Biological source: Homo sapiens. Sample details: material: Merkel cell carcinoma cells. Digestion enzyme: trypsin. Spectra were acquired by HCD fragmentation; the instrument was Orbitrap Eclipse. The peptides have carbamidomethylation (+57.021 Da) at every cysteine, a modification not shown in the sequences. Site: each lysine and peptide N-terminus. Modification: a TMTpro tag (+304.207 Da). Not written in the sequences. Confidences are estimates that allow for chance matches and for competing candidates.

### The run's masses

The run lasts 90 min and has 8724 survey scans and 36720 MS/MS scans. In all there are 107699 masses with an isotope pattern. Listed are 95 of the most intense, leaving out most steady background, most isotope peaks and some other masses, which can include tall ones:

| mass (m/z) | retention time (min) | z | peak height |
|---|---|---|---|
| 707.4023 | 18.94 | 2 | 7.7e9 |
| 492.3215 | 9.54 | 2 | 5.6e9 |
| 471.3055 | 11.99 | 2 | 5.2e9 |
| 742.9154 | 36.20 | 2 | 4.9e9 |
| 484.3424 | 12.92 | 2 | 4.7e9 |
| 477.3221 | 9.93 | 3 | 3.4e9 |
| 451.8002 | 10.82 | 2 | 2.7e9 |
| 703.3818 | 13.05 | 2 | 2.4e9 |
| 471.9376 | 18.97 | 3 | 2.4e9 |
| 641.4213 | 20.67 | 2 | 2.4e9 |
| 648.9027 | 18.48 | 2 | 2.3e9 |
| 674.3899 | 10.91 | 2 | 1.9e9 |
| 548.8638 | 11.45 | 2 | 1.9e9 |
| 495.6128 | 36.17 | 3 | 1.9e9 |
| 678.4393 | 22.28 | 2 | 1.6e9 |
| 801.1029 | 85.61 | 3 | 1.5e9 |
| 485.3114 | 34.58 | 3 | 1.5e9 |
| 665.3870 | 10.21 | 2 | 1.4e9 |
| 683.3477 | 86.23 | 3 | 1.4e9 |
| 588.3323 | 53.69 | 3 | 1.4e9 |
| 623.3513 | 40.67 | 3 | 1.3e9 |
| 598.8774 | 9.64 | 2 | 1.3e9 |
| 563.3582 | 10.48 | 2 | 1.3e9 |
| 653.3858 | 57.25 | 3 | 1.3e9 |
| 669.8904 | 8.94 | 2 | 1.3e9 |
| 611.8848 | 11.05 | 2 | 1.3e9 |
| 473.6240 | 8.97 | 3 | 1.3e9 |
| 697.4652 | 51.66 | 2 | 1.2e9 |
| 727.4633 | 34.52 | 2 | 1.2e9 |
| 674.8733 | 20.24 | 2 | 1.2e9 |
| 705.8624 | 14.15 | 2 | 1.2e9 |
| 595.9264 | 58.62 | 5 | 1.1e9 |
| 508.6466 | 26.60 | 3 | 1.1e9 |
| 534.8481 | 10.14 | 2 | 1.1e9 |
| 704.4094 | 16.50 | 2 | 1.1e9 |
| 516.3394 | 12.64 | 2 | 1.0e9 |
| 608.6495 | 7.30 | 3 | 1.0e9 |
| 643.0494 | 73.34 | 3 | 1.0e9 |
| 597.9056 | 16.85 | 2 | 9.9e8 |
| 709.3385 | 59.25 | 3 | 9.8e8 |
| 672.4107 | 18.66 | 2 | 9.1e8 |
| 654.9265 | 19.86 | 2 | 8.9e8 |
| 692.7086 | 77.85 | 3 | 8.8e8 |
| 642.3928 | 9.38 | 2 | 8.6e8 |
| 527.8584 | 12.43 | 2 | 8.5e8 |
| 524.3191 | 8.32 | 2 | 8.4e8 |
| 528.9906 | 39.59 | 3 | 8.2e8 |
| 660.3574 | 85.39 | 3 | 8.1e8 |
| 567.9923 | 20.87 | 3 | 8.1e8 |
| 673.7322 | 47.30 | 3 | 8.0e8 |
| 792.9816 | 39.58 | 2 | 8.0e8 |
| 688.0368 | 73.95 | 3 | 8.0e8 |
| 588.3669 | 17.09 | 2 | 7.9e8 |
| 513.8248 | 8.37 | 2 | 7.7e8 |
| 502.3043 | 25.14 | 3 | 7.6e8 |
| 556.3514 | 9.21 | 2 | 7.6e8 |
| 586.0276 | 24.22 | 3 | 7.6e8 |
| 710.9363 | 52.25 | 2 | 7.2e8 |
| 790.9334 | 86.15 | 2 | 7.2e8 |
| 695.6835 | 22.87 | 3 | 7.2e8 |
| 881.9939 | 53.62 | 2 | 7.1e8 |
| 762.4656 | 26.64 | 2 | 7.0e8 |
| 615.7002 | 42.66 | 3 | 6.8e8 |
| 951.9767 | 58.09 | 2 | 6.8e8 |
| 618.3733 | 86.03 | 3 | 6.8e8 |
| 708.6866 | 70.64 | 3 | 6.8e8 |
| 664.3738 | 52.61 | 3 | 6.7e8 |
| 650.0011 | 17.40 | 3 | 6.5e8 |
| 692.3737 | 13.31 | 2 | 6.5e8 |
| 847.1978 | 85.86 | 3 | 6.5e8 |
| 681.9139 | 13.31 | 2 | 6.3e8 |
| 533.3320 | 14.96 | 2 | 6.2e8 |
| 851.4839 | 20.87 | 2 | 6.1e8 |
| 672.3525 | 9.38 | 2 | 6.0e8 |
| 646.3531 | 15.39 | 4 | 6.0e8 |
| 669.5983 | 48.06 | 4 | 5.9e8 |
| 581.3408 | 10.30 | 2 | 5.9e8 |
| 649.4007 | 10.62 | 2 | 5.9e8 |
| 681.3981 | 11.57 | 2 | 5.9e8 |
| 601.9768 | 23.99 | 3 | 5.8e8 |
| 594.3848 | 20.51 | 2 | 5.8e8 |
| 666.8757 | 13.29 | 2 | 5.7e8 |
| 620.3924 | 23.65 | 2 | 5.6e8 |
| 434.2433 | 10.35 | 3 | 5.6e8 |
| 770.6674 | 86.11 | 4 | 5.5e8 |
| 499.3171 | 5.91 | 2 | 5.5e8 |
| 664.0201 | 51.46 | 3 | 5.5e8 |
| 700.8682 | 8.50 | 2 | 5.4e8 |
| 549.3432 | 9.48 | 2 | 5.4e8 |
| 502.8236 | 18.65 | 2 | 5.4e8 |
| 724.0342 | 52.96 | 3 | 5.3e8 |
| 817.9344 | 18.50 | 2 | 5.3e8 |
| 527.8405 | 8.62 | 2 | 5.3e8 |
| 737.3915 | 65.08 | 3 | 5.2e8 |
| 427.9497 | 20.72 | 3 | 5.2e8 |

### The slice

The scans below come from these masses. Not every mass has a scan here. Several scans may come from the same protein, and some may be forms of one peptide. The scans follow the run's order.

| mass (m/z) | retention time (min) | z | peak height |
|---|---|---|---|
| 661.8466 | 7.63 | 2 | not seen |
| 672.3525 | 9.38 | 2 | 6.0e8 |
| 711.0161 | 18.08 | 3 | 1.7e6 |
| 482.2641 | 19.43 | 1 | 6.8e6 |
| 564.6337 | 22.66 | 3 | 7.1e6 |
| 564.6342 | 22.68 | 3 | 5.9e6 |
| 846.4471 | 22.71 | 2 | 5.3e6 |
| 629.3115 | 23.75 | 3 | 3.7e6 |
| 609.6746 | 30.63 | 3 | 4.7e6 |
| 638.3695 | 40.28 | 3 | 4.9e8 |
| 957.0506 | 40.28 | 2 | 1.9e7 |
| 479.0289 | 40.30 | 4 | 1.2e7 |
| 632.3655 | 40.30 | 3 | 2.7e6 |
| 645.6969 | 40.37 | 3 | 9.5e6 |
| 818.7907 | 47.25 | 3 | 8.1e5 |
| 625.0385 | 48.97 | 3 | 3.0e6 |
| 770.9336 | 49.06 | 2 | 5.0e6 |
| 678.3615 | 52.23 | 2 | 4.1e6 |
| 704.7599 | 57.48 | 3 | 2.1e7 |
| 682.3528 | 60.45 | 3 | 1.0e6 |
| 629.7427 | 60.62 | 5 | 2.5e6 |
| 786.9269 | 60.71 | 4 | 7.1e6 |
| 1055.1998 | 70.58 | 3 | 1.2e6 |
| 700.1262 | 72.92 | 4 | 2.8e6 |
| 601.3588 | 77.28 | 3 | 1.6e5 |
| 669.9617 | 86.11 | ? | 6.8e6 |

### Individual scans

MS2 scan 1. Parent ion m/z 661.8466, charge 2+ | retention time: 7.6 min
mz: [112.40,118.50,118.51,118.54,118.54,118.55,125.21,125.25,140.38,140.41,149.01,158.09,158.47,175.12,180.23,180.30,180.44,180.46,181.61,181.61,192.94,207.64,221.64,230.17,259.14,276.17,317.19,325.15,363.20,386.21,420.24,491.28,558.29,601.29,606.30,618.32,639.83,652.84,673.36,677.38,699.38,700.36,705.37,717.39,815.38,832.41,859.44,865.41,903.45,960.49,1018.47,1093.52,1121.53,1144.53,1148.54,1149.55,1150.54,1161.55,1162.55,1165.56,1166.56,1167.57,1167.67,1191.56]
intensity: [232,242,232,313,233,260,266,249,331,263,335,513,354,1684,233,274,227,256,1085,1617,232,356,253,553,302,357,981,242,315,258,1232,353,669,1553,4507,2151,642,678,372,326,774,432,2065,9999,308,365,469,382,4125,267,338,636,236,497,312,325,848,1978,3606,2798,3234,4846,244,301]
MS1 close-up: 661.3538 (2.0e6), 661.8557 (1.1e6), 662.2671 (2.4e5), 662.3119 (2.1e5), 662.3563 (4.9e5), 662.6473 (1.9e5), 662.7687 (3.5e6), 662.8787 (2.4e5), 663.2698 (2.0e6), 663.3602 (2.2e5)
Peak identities:
| m/z | ion |
|---|---|
| 158.09 | y1-NH3 |
| 175.12 | y1 |
| 259.14 | y2-NH3 |
| 276.17 | y2 |
| 363.20 | y3 |
| 420.24 | b1 |
| 491.28 | b2 |
| 601.29 | y6-NH3 |
| 606.30 | b3 |
| 618.32 | y6 |
| 652.84 | prec-H2O²⁺ |
| 677.38 | a4 |
| 699.38 | y7-H2O |
| 700.36 | y7-NH3 |
| 705.37 | b4 |
| 717.39 | y7 |
| 815.38 | y8-NH3 |
| 832.41 | y8 |
| 859.44 | b6 |
| 903.45 | y9 |
| 960.49 | b7 |
Likeliest peptide: DADVPGTSTR (very high, 99%)
Protein: PH-interacting protein (PHIP, Q8WWQ0)

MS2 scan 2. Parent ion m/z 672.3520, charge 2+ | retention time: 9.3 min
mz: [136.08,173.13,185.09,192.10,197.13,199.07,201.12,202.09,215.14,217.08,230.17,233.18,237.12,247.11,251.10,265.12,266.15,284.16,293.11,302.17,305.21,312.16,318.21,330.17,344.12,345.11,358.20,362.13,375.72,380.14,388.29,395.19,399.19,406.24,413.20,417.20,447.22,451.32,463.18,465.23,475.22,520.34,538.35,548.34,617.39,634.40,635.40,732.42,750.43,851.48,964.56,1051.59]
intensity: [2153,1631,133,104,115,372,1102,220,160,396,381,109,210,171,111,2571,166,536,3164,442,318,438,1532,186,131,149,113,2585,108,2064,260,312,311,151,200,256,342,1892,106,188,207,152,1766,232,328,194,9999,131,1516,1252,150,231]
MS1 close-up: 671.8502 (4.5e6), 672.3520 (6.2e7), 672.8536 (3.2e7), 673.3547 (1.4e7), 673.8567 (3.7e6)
Peak identities: no ion series assigned
Likeliest peptide: not identified

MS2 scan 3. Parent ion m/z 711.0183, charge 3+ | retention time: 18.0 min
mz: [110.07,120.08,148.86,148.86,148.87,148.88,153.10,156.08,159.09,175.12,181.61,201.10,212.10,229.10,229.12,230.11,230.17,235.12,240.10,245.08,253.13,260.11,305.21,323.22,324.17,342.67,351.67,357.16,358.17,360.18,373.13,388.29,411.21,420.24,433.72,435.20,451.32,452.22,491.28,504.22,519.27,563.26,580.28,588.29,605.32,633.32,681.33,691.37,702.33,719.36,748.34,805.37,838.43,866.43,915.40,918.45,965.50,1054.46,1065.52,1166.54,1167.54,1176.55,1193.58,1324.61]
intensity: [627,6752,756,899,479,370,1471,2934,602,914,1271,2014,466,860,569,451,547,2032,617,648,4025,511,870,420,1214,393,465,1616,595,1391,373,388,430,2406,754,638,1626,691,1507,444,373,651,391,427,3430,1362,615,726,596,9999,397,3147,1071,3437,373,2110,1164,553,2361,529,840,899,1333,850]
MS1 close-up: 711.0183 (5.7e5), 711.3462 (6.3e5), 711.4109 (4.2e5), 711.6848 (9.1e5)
Peak identities:
| m/z | ion |
|---|---|
| 110.07 | Imm-H |
| 120.08 | Imm-F |
| 156.08 | y1 |
| 212.10 | int QT-H2O |
| 229.12 | int LD |
| 230.11 | int QT |
| 235.12 | y2-H2O |
| 245.08 | int DE |
| 253.13 | y2 |
| 305.21 | intact tag |
| 324.17 | y3 |
| 358.17 | int QTQ |
| 373.13 | int DEQ |
| 420.24 | b1 |
| 435.20 | y4-NH3 |
| 452.22 | y4 |
| 491.28 | b2 |
| 563.26 | y5-NH3 |
| 580.28 | y5 |
| 605.32 | b3 |
| 681.33 | y6 |
| 691.37 | a4 |
| 702.33 | b4-NH3 |
| 719.36 | b4 |
| 838.43 | a5 |
| 866.43 | b5 |
| 965.50 | b6 |
| 1166.54 | y10 |
Likeliest peptide: DANNFVLDEQTQQAPH (very high, 99%)
Protein: PH-interacting protein (PHIP, Q8WWQ0)

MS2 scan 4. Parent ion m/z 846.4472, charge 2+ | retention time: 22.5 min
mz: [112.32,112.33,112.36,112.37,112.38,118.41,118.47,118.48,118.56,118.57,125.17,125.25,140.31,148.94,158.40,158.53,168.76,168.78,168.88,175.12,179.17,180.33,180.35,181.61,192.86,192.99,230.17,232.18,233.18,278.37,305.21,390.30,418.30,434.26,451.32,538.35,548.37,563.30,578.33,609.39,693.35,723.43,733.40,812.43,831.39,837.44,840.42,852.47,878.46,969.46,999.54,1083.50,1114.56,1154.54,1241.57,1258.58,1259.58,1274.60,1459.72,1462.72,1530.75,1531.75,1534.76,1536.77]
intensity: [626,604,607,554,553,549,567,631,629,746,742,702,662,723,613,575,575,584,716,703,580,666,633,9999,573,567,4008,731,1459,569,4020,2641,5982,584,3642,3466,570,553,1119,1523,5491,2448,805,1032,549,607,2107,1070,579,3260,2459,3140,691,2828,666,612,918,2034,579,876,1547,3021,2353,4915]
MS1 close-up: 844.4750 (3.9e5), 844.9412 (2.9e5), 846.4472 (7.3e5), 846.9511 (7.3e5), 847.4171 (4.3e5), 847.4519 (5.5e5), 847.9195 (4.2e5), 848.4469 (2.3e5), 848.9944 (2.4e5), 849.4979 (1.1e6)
Peak identities:
| m/z | ion |
|---|---|
| 305.21 | intact tag |
| 390.30 | a1 |
| 418.30 | b1 |
| 451.32 | y1 |
| 538.35 | y2 |
| 578.33 | b2 |
| 609.39 | y3 |
| 693.35 | b3 |
| 723.43 | y4 |
| 812.43 | a4 |
| 837.44 | prec-H2O²⁺ |
| 840.42 | b4 |
| 852.47 | y5 |
| 969.46 | b5 |
| 999.54 | y6 |
| 1083.50 | b6 |
| 1114.56 | y7 |
| 1154.54 | b7 |
| 1241.57 | b8 |
| 1274.60 | y8 |
Likeliest peptide: ICDFENASK (very high, 99%)
Protein: Peroxisomal multifunctional enzyme type 2 (HSD17B4, P51659)

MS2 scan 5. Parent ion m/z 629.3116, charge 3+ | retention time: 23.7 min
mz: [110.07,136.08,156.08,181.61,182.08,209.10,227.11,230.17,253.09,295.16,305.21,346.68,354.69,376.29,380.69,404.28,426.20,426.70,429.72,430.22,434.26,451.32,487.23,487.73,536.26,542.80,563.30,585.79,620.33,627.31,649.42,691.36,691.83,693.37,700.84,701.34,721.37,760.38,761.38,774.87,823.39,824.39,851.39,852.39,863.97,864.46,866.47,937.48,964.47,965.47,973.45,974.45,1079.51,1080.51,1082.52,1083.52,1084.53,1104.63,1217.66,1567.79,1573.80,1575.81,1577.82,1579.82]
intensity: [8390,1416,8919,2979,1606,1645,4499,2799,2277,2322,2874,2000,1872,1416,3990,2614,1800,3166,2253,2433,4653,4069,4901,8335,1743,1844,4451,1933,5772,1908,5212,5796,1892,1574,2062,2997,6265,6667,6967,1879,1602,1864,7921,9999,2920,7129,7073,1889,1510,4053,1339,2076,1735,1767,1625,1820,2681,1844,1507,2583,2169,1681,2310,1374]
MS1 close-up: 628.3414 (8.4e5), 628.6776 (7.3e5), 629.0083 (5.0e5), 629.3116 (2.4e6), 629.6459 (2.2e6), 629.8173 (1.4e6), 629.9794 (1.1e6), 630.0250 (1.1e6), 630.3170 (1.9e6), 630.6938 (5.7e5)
Peak identities:
| m/z | ion |
|---|---|
| 110.07 | Imm-H |
| 156.08 | y1 |
| 209.10 | y2-H2O |
| 227.11 | y2 |
| 305.21 | intact tag |
| 429.72 | b5²⁺ |
| 430.22 | b5²⁺+i |
| 487.23 | b6²⁺ |
| 693.37 | a4 |
| 721.37 | b4 |
| 973.45 | b6 |
Likeliest peptide: TEGEHDPVTEFIAH (moderate, 70%); anything else (very low, 30%)
Protein: Negative elongation factor C/D (NELFCD, Q8IXH7), if the peptide is right

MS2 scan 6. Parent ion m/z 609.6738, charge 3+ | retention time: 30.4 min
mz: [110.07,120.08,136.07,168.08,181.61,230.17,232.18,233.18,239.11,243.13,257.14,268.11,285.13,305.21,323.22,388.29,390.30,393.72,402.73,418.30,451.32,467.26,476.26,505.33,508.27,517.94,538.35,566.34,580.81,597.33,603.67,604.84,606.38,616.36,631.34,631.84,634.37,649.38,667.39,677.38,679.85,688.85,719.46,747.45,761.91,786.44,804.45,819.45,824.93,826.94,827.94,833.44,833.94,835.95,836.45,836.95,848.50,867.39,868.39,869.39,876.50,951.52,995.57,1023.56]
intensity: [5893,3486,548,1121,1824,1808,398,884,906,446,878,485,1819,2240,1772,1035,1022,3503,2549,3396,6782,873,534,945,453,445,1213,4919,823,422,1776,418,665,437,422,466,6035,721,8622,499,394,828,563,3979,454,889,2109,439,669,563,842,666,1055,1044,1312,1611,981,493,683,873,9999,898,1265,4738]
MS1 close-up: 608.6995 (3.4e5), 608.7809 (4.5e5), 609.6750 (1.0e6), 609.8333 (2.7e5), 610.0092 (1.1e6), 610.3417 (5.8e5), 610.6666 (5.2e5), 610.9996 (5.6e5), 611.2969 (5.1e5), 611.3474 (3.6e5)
Peak identities:
| m/z | ion |
|---|---|
| 110.07 | Imm-H |
| 120.08 | Imm-F |
| 239.11 | int HT |
| 243.13 | int EL |
| 257.14 | int FH-CO |
| 285.13 | int FH |
| 305.21 | intact tag |
| 390.30 | a1 |
| 393.72 | y4-H2O²⁺ |
| 402.73 | y4²⁺ |
| 418.30 | b1 |
| 451.32 | y1 |
| 467.26 | y5-H2O²⁺ |
| 476.26 | y5²⁺ |
| 505.33 | b2 |
| 566.34 | y2 |
| 580.81 | b7²⁺ |
| 597.33 | y7²⁺ |
| 603.67 | prec-H2O³⁺ |
| 606.38 | a3 |
| 616.36 | b3-H2O |
| 631.34 | b8²⁺ |
| 631.84 | b8²⁺+i |
| 634.37 | b3 |
| 649.38 | y3-H2O |
| 667.39 | y3 |
| 679.85 | b9-H2O²⁺ |
| 688.85 | b9²⁺ |
| 719.46 | a4 |
| 747.45 | b4 |
| 786.44 | y4-H2O |
| 804.45 | y4 |
| 848.50 | a5 |
| 876.50 | b5 |
| 951.52 | y5 |
| 995.57 | a6 |
| 1023.56 | b6 |
Likeliest peptide: ISELEFHTDK (very high, 99%)
Protein: PH-interacting protein (PHIP, Q8WWQ0)

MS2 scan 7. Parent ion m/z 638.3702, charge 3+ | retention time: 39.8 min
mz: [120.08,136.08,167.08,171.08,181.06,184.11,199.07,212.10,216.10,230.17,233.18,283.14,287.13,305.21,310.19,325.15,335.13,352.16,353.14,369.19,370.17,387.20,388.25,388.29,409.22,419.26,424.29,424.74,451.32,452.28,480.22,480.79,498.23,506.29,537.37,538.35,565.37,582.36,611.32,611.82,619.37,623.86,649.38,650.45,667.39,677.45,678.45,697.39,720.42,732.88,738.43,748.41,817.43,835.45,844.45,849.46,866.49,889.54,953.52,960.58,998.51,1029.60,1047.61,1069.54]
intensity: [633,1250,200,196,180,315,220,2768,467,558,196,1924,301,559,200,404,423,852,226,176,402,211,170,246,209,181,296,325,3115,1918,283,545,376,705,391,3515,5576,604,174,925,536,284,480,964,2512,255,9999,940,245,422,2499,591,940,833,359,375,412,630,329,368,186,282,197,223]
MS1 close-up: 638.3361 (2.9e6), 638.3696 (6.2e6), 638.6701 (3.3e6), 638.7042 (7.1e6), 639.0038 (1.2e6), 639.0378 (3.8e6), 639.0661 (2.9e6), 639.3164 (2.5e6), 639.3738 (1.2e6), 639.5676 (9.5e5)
Peak identities:
| m/z | ion |
|---|---|
| 120.08 | Imm-F |
| 184.11 | int PN-CO |
| 212.10 | int PN |
| 216.10 | int SQ |
| 283.14 | int PNA |
| 287.13 | int ASQ |
| 305.21 | intact tag |
| 370.17 | int PNAS |
| 424.29 | a1 |
| 424.74 | y5-H2O²⁺ |
| 451.32 | y1 |
| 452.28 | b1 |
| 498.23 | int PNASQ |
| 537.37 | a2 |
| 538.35 | y2 |
| 565.37 | b2 |
| 649.38 | y3-H2O |
| 650.45 | a3 |
| 667.39 | y3 |
| 678.45 | b3 |
| 720.42 | y4-H2O |
| 738.43 | y4 |
| 849.46 | y5-NH3 |
| 866.49 | y5 |
| 889.54 | b5 |
| 953.52 | y6 |
| 960.58 | b6 |
| 1029.60 | b7-H2O |
| 1047.61 | b7 |
Likeliest peptide: FLIPNASQAESK (very high, 99%)
Protein: 14-3-3 protein zeta/delta (YWHAZ, P63104)

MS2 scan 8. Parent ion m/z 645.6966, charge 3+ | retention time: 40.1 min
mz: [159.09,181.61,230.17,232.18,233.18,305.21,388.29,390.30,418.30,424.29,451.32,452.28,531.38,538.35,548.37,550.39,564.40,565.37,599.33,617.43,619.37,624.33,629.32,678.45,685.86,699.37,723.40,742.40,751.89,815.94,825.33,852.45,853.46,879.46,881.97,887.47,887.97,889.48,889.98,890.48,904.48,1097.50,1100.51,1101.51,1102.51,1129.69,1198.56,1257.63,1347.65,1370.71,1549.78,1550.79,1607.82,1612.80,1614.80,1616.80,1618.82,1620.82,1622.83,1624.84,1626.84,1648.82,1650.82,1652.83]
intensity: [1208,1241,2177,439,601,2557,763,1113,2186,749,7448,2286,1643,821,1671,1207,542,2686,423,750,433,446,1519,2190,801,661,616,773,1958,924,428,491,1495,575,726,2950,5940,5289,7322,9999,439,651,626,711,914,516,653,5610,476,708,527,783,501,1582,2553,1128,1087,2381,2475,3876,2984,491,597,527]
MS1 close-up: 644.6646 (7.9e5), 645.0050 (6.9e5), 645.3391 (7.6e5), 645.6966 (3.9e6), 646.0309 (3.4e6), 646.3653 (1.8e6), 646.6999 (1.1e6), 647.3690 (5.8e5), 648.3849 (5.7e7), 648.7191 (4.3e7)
Peak identities:
| m/z | ion |
|---|---|
| 305.21 | intact tag |
| 424.29 | a1 |
| 451.32 | y1 |
| 452.28 | b1 |
| 538.35 | y2 |
| 565.37 | b2 |
| 629.32 | y9²⁺ |
| 678.45 | b3 |
| 685.86 | y10²⁺ |
| 742.40 | y11²⁺ |
| 1257.63 | y9 |
| 1370.71 | y10 |
Likeliest peptide: FLIPNASQAESK plus a sodium ion in place of a proton (+21.982 Da), site not determined (low, 40%); anything else (low, 60%)
Protein: 14-3-3 protein zeta/delta (YWHAZ, P63104), if the peptide is right

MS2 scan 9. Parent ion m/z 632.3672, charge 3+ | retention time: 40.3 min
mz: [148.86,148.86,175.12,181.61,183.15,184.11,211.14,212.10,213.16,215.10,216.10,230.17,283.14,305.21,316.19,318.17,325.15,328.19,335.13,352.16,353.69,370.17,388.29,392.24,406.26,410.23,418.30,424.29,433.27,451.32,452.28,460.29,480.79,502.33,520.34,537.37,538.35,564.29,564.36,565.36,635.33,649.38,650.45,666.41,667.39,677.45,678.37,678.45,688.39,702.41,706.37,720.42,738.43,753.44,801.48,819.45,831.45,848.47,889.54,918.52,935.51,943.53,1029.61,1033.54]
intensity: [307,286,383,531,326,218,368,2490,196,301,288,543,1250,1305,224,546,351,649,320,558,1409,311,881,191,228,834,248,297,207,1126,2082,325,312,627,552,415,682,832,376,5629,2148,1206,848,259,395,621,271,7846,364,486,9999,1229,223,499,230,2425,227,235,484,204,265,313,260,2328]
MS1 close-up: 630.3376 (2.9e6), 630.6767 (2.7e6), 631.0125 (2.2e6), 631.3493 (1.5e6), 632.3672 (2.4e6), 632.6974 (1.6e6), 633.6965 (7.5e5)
Peak identities: no ion series assigned
Likeliest peptide: no confident match

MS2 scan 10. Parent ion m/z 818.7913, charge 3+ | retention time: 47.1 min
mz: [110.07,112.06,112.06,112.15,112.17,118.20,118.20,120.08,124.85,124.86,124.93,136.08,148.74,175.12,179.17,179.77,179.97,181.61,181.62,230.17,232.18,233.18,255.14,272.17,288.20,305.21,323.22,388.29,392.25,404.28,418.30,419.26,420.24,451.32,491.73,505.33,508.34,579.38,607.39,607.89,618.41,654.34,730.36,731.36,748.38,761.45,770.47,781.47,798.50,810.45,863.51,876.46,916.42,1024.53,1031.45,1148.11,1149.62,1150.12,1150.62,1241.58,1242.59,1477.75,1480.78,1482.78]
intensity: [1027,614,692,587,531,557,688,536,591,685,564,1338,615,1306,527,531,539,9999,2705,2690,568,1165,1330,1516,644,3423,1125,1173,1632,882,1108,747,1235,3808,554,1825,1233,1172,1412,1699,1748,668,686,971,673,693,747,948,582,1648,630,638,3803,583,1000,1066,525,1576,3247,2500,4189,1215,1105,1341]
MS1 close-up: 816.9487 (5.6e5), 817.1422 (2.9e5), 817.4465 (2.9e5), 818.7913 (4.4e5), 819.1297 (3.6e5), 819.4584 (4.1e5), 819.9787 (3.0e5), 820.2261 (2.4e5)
Peak identities:
| m/z | ion |
|---|---|
| 136.08 | Imm-Y |
| 175.12 | y1 |
| 255.14 | y2-NH3 |
| 272.17 | y2 |
| 305.21 | intact tag |
| 392.25 | b1 |
| 505.33 | b2 |
| 607.39 | b5²⁺ |
| 607.89 | b5²⁺+i |
| 618.41 | b3 |
| 730.36 | y6 |
| 781.47 | b4 |
| 916.42 | y8 |
| 1031.45 | y9 |
| 1241.58 | y11 |
Likeliest peptide: SLIYKPLDGEWGTNPR (very high, 99%)
Protein: PH-interacting protein (PHIP, Q8WWQ0)

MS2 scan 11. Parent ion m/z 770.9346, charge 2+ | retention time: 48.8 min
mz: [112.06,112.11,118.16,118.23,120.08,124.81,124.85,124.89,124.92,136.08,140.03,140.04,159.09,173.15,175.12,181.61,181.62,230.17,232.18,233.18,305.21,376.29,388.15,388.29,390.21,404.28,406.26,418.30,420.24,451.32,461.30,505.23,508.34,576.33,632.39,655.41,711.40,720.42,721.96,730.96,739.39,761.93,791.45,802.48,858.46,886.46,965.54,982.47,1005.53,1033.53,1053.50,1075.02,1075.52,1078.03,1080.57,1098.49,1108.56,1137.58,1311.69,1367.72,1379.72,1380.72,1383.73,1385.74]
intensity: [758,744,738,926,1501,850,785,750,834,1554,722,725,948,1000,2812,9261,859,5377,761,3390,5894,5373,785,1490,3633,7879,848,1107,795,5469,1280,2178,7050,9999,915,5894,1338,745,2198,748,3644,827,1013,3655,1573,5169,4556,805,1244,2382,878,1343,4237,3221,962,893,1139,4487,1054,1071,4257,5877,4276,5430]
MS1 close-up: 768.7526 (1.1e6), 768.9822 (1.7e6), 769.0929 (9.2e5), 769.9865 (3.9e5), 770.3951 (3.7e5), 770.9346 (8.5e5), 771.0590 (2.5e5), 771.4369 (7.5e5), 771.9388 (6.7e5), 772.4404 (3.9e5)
Peak identities:
| m/z | ion |
|---|---|
| 120.08 | Imm-F |
| 136.08 | Imm-Y |
| 305.21 | intact tag |
| 376.29 | a1 |
| 404.28 | b1 |
| 451.32 | y1 |
| 461.30 | b2 |
| 508.34 | y2 |
| 576.33 | b3 |
| 655.41 | y3 |
| 711.40 | a4 |
| 739.39 | b4 |
| 761.93 | prec-H2O²⁺ |
| 802.48 | y4 |
| 858.46 | a5 |
| 886.46 | b5 |
| 965.54 | y5 |
| 1005.53 | a6 |
| 1033.53 | b6 |
| 1080.57 | y6 |
| 1137.58 | y7 |
Likeliest peptide: VGDYFFGK (very high, 99%)
Protein: Endoplasmic reticulum aminopeptidase 1 (ERAP1, Q9NZ08)

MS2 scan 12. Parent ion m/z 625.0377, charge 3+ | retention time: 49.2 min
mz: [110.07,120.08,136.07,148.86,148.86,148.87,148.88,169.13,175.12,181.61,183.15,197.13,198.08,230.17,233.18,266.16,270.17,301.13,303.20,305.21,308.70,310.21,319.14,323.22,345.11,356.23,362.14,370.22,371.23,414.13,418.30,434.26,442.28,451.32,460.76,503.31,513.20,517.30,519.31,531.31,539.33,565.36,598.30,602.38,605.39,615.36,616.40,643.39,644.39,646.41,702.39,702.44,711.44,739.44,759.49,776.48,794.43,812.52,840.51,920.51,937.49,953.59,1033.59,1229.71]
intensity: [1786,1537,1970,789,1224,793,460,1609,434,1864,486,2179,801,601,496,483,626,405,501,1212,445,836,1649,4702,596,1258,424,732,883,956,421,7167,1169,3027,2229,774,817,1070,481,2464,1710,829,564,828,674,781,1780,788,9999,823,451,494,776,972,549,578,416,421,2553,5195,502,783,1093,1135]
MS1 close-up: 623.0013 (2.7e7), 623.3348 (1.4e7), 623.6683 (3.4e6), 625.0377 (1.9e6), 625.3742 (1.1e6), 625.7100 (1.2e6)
Peak identities: no ion series assigned
Likeliest peptide: no peptide assigned

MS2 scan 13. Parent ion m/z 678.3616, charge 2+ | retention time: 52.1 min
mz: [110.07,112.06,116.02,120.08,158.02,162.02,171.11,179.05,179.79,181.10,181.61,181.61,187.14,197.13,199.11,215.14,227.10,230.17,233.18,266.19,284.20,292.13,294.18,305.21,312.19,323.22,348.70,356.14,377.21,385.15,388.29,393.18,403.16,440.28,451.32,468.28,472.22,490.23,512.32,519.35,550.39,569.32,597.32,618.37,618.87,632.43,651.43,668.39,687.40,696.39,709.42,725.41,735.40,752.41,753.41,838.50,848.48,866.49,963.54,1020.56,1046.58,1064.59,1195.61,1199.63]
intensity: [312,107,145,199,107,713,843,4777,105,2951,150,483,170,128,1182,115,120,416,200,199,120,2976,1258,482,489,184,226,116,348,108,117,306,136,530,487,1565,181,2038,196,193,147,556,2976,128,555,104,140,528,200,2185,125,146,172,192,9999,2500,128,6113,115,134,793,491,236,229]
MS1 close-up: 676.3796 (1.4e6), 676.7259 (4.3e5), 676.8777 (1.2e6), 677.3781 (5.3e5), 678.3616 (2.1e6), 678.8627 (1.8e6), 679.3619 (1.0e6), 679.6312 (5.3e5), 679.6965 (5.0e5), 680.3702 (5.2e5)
Peak identities:
| m/z | ion |
|---|---|
| 171.11 | int GL |
| 179.05 | y1 |
| 181.10 | int PT-H2O |
| 187.14 | int TL-CO |
| 197.13 | int TL-H2O |
| 199.11 | int PT |
| 215.14 | int TL |
| 292.13 | y2 |
| 294.18 | int LPT-H2O |
| 305.21 | intact tag |
| 312.19 | int LPT |
| 393.18 | y3 |
| 440.28 | a1 |
| 468.28 | b1 |
| 472.22 | y4-H2O |
| 490.23 | y4 |
| 569.32 | a2 |
| 597.32 | b2 |
| 668.39 | a3 |
| 696.39 | b3 |
| 725.41 | a4 |
| 735.40 | b4-H2O |
| 753.41 | b4 |
| 838.50 | a5 |
| 848.48 | b5-H2O |
| 866.49 | b5 |
| 963.54 | b6 |
| 1046.58 | b7-H2O |
| 1064.59 | b7 |
Likeliest peptide: YEVGLPTLC (very high, 99%)
Protein: PH-interacting protein (PHIP, Q8WWQ0)

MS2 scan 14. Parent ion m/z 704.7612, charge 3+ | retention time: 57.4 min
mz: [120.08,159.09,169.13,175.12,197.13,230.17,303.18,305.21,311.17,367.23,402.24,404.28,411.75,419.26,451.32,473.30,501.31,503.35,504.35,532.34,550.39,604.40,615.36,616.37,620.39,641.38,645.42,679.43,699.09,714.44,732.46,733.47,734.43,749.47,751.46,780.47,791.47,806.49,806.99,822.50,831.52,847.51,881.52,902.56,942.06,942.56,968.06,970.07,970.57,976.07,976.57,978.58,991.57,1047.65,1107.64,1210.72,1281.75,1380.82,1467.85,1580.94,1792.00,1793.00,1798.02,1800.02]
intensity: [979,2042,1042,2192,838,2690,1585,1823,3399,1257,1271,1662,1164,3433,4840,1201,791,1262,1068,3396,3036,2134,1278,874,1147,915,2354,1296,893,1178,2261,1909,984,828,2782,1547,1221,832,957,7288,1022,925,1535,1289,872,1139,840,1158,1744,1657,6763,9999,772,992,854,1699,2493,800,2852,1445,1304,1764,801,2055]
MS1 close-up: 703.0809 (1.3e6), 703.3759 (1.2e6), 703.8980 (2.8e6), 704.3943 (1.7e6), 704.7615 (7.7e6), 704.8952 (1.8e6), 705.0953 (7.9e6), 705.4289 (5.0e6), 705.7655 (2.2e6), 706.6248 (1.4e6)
Peak identities:
| m/z | ion |
|---|---|
| 175.12 | y1 |
| 303.18 | y3 |
| 305.21 | intact tag |
| 402.24 | y4 |
| 419.26 | b1 |
| 501.31 | y5 |
| 504.35 | a2 |
| 532.34 | b2 |
| 615.36 | y6 |
| 641.38 | y9²⁺ |
| 645.42 | b3 |
| 699.09 | prec-NH3³⁺ |
| 714.44 | b4-H2O |
| 732.46 | b4 |
| 734.43 | y11²⁺ |
| 749.47 | b8²⁺ |
| 806.49 | b9²⁺ |
| 806.99 | b9²⁺+i |
| 831.52 | b5 |
| 847.51 | y13²⁺ |
| 902.56 | b6 |
| 1047.65 | y7 |
| 1210.72 | y8 |
| 1281.75 | y9 |
| 1380.82 | y10 |
| 1467.85 | y11 |
| 1580.94 | y12 |
Likeliest peptide: NLLSVAYKNVVGAR (very high, 99%)
Protein: 14-3-3 protein zeta/delta (YWHAZ, P63104) (or a close relative)

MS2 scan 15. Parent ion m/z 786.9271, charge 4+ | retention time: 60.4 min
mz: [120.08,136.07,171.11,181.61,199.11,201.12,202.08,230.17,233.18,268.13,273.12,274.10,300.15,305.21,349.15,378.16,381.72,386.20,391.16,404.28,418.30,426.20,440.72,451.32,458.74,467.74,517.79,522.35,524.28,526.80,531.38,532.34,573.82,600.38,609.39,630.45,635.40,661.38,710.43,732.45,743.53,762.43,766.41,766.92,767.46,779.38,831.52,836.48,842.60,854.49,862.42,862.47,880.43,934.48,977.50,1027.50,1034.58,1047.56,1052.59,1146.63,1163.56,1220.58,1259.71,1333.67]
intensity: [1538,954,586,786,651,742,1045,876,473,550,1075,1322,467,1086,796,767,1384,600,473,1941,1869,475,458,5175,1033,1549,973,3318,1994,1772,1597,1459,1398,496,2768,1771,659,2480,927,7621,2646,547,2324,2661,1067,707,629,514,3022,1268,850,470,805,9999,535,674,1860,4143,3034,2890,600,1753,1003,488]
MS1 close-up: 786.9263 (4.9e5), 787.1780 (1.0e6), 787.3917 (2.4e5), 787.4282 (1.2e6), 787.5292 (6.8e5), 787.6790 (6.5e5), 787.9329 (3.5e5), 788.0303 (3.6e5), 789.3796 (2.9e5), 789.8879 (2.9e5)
Peak identities:
| m/z | ion |
|---|---|
| 136.07 | Imm-Y |
| 171.11 | int PT-CO |
| 199.11 | int PT |
| 201.12 | int IS |
| 202.08 | int SN |
| 273.12 | int SNA |
| 274.10 | int TGD |
| 300.15 | int DLA |
| 305.21 | intact tag |
| 349.15 | int NAY |
| 378.16 | int YVD |
| 386.20 | int ISNA |
| 404.28 | b1 |
| 451.32 | y1 |
| 517.79 | y8-H2O²⁺ |
| 522.35 | y2 |
| 526.80 | y8²⁺ |
| 532.34 | b2 |
| 609.39 | y3 |
| 661.38 | b3 |
| 710.43 | y4 |
| 762.43 | b4 |
| 767.46 | y5 |
| 836.48 | y6-H2O |
| 854.49 | y6 |
| 934.48 | b6 |
| 1034.58 | y8-H2O |
| 1047.56 | b7 |
| 1052.59 | y8 |
| 1146.63 | b8 |
| 1259.71 | b9 |
Likeliest peptide: VQETGDIVISNAYVDLAPTSGTSAK (very high, 99%)
Protein: Peroxisomal multifunctional enzyme type 2 (HSD17B4, P51659)
Another precursor seems to contribute: STNGDTFLGGEDFDQALLR, charge 3, m/z 787.40; its peaks: y5 600.38, b5 779.38, y7 862.47, b6 880.43, y8 977.50, b7 1027.50, y10 1163.56, y11 1220.58, y12 1333.67

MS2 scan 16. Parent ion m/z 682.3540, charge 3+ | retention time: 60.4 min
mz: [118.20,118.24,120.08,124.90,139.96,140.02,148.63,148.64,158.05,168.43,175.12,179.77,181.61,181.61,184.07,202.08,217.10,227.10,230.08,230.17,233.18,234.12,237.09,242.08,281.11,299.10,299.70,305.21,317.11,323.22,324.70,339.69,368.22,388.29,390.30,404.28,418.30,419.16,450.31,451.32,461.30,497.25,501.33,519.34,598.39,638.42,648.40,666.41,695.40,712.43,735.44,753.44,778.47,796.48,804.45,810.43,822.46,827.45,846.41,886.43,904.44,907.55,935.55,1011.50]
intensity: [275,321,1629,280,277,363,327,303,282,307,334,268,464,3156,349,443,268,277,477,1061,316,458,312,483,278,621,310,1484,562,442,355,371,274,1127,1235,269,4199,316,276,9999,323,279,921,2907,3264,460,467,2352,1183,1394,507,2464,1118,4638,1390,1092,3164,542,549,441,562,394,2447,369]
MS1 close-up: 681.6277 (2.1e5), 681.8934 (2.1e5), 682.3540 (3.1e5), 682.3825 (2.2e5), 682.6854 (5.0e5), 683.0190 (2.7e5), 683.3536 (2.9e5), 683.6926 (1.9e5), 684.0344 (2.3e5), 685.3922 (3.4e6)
Peak identities: no ion series assigned
Likeliest peptide: no confident match

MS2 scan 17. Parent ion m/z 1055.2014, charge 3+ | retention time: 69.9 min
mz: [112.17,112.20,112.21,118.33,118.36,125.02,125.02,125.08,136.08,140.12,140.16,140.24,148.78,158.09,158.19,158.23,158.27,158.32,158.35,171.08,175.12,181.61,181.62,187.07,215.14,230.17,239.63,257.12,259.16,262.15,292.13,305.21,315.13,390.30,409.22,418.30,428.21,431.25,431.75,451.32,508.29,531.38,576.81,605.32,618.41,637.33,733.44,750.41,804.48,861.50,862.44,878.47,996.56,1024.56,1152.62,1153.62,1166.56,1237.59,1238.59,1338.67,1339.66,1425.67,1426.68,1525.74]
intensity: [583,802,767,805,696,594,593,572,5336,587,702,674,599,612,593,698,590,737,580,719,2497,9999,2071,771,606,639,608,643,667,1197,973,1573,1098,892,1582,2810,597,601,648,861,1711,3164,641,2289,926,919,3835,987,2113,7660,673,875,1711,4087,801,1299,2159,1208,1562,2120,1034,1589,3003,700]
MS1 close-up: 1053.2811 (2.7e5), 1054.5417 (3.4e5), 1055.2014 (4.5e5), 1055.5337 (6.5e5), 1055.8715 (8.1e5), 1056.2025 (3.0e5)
Peak identities:
| m/z | ion |
|---|---|
| 136.08 | Imm-Y |
| 158.09 | y1-NH3 |
| 175.12 | y1 |
| 187.07 | int DA |
| 215.14 | int IT |
| 257.12 | int QQ |
| 262.15 | y2 |
| 292.13 | int YQ |
| 305.21 | intact tag |
| 315.13 | int QGE |
| 390.30 | a1 |
| 409.22 | y3 |
| 418.30 | b1 |
| 428.21 | int QGEI |
| 508.29 | y4 |
| 531.38 | b2 |
| 618.41 | b3 |
| 637.33 | y5 |
| 733.44 | b4 |
| 750.41 | y6 |
| 804.48 | b5 |
| 861.50 | b6 |
| 878.47 | y7 |
| 996.56 | a7 |
| 1024.56 | b7 |
| 1152.62 | b8 |
| 1166.56 | y9 |
| 1237.59 | y10 |
| 1238.59 | y10+i |
| 1338.67 | b10 |
| 1425.67 | y12 |
Likeliest peptide: LISDAGYQGEITSVSTACQQLEVFSR (very high, 99%)
Protein: Negative elongation factor C/D (NELFCD, Q8IXH7)

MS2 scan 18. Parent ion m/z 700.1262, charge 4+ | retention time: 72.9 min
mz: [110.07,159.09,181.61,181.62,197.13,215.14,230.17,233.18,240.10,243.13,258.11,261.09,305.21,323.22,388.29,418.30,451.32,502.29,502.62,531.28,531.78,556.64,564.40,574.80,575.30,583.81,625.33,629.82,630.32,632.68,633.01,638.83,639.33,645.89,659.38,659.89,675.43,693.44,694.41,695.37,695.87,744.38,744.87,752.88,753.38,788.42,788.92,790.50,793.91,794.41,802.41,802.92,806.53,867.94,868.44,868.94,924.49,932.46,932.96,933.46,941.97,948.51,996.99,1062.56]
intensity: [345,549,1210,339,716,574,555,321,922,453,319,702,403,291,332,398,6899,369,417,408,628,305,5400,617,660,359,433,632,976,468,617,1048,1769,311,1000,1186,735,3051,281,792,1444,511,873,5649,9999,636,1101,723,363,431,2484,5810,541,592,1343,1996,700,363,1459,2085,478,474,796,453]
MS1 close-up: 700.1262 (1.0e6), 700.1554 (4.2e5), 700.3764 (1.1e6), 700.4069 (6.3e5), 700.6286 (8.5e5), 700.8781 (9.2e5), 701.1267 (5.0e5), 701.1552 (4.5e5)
Peak identities:
| m/z | ion |
|---|---|
| 110.07 | Imm-H |
| 215.14 | int LE-CO |
| 240.10 | int EQ-H2O |
| 243.13 | int LE |
| 258.11 | int EQ |
| 261.09 | int ME |
| 305.21 | intact tag |
| 418.30 | b1 |
| 451.32 | y1 |
| 531.28 | b6²⁺ |
| 564.40 | y2 |
| 574.80 | b7²⁺ |
| 575.30 | b7²⁺+i |
| 625.33 | y13³⁺ |
| 629.82 | b8-H2O²⁺ |
| 630.32 | b8-H2O²⁺+i |
| 638.83 | b8²⁺ |
| 675.43 | y3-H2O |
| 693.44 | y3 |
| 694.41 | b3 |
| 695.37 | b9²⁺ |
| 695.87 | prec-NH3⁴⁺ |
| 752.88 | b10²⁺ |
| 753.38 | b10²⁺+i |
| 802.41 | b11²⁺ |
| 806.53 | y4 |
| 867.94 | b12²⁺ |
| 924.49 | b5 |
| 932.46 | b13²⁺ |
Likeliest peptide: LFETEHSQLDVMEQLELK (very high, 99%)
Protein: Negative elongation factor C/D (NELFCD, Q8IXH7)

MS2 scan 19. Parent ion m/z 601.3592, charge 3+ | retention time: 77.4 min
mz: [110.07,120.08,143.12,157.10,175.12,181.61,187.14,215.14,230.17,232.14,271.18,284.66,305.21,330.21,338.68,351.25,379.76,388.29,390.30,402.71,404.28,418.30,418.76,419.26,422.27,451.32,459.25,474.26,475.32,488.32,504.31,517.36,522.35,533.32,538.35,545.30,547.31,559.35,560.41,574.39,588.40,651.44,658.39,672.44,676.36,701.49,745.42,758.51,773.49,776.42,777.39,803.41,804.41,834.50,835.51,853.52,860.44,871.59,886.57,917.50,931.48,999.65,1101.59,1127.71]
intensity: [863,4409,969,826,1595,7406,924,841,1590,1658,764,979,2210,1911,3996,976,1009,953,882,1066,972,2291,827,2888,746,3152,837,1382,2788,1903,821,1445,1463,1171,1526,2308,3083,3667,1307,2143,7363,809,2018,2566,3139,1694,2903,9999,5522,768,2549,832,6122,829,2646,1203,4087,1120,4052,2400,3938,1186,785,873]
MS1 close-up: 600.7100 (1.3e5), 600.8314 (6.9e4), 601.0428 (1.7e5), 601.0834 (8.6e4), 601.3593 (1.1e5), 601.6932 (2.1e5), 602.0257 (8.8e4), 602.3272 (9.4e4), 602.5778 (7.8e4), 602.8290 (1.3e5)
Peak identities:
| m/z | ion |
|---|---|
| 175.12 | y1 |
| 232.14 | y2 |
| 305.21 | intact tag |
| 390.30 | a1 |
| 418.30 | b1 |
| 474.26 | y4 |
| 475.32 | b2 |
| 545.30 | y5 |
| 560.41 | a3 |
| 588.40 | b3 |
| 658.39 | y6 |
| 701.49 | b4 |
| 745.42 | y7 |
| 758.51 | b5 |
| 860.44 | y8 |
| 871.59 | b6 |
| 931.48 | y9 |
| 1101.59 | y11 |
Likeliest peptide: LGLLGLAN(+0.98)SLAIEGR (very high, 99%)
Protein: Peroxisomal multifunctional enzyme type 2 (HSD17B4, P51659)

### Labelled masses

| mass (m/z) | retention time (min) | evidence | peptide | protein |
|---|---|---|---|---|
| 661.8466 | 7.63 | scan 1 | DADVPGTSTR | PHIP |
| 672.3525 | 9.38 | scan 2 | not assigned | - |
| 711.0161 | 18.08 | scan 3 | DANNFVLDEQTQQAPH | PHIP |
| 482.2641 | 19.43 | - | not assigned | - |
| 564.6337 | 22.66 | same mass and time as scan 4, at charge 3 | ICDFENASK | HSD17B4 |
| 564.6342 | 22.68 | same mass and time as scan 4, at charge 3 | ICDFENASK | HSD17B4 |
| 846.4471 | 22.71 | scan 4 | ICDFENASK | HSD17B4 |
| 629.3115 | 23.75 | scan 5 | TEGEHDPVTEFIAH (uncertain) | NELFCD, if the peptide is right |
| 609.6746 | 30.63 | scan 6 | ISELEFHTDK | PHIP |
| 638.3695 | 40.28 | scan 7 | FLIPNASQAESK | YWHAZ |
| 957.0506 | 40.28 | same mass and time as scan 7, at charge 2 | FLIPNASQAESK | YWHAZ |
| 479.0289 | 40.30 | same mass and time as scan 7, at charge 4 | FLIPNASQAESK | YWHAZ |
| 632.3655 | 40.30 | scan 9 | not assigned | - |
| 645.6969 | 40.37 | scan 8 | FLIPNASQAESK with a sodium ion in place of a proton (+21.982 Da); the site is not settled (only a guess) | YWHAZ, if the peptide is right |
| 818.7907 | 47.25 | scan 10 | SLIYKPLDGEWGTNPR | PHIP |
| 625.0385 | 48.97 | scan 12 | not assigned | - |
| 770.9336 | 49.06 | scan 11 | VGDYFFGK | ERAP1 |
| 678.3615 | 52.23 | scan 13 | YEVGLPTLC | PHIP |
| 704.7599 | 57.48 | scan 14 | NLLSVAYKNVVGAR | YWHAZ (or a close relative) |
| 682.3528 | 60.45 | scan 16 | not assigned | - |
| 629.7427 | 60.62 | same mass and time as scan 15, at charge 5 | VQETGDIVISNAYVDLAPTSGTSAK | HSD17B4 |
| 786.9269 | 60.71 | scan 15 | VQETGDIVISNAYVDLAPTSGTSAK | HSD17B4 |
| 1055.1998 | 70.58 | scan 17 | LISDAGYQGEITSVSTACQQLEVFSR | NELFCD |
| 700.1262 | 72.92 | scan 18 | LFETEHSQLDVMEQLELK | NELFCD |
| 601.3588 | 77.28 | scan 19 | LGLLGLAN(+0.98)SLAIEGR | HSD17B4 |
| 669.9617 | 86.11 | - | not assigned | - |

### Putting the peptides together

- Scans 1, 3, 6, 10 and 13: 5 peptides of PH-interacting protein (PHIP, Q8WWQ0). These scans cover residues 358-367, 568-583, 1011-1019, 1146-1161 and 1289-1298 of its 1821 residues.
- Scans 4, 15 and 19: 3 peptides of Peroxisomal multifunctional enzyme type 2 (HSD17B4, P51659). These scans cover residues 169-183, 276-284 and 590-614 of its 736 residues.
- Scans 7 and 14: 2 peptides of 14-3-3 protein zeta/delta (YWHAZ, P63104). These scans cover residues 42-55 and 104-115 of its 245 residues. 1 of the peptides could also come from a close relative. Scan 8 may belong here too.
- Scans 17 and 18: 2 peptides of Negative elongation factor C/D (NELFCD, Q8IXH7). These scans cover residues 178-203 and 476-493 of its 590 residues. Scan 5 may belong here too.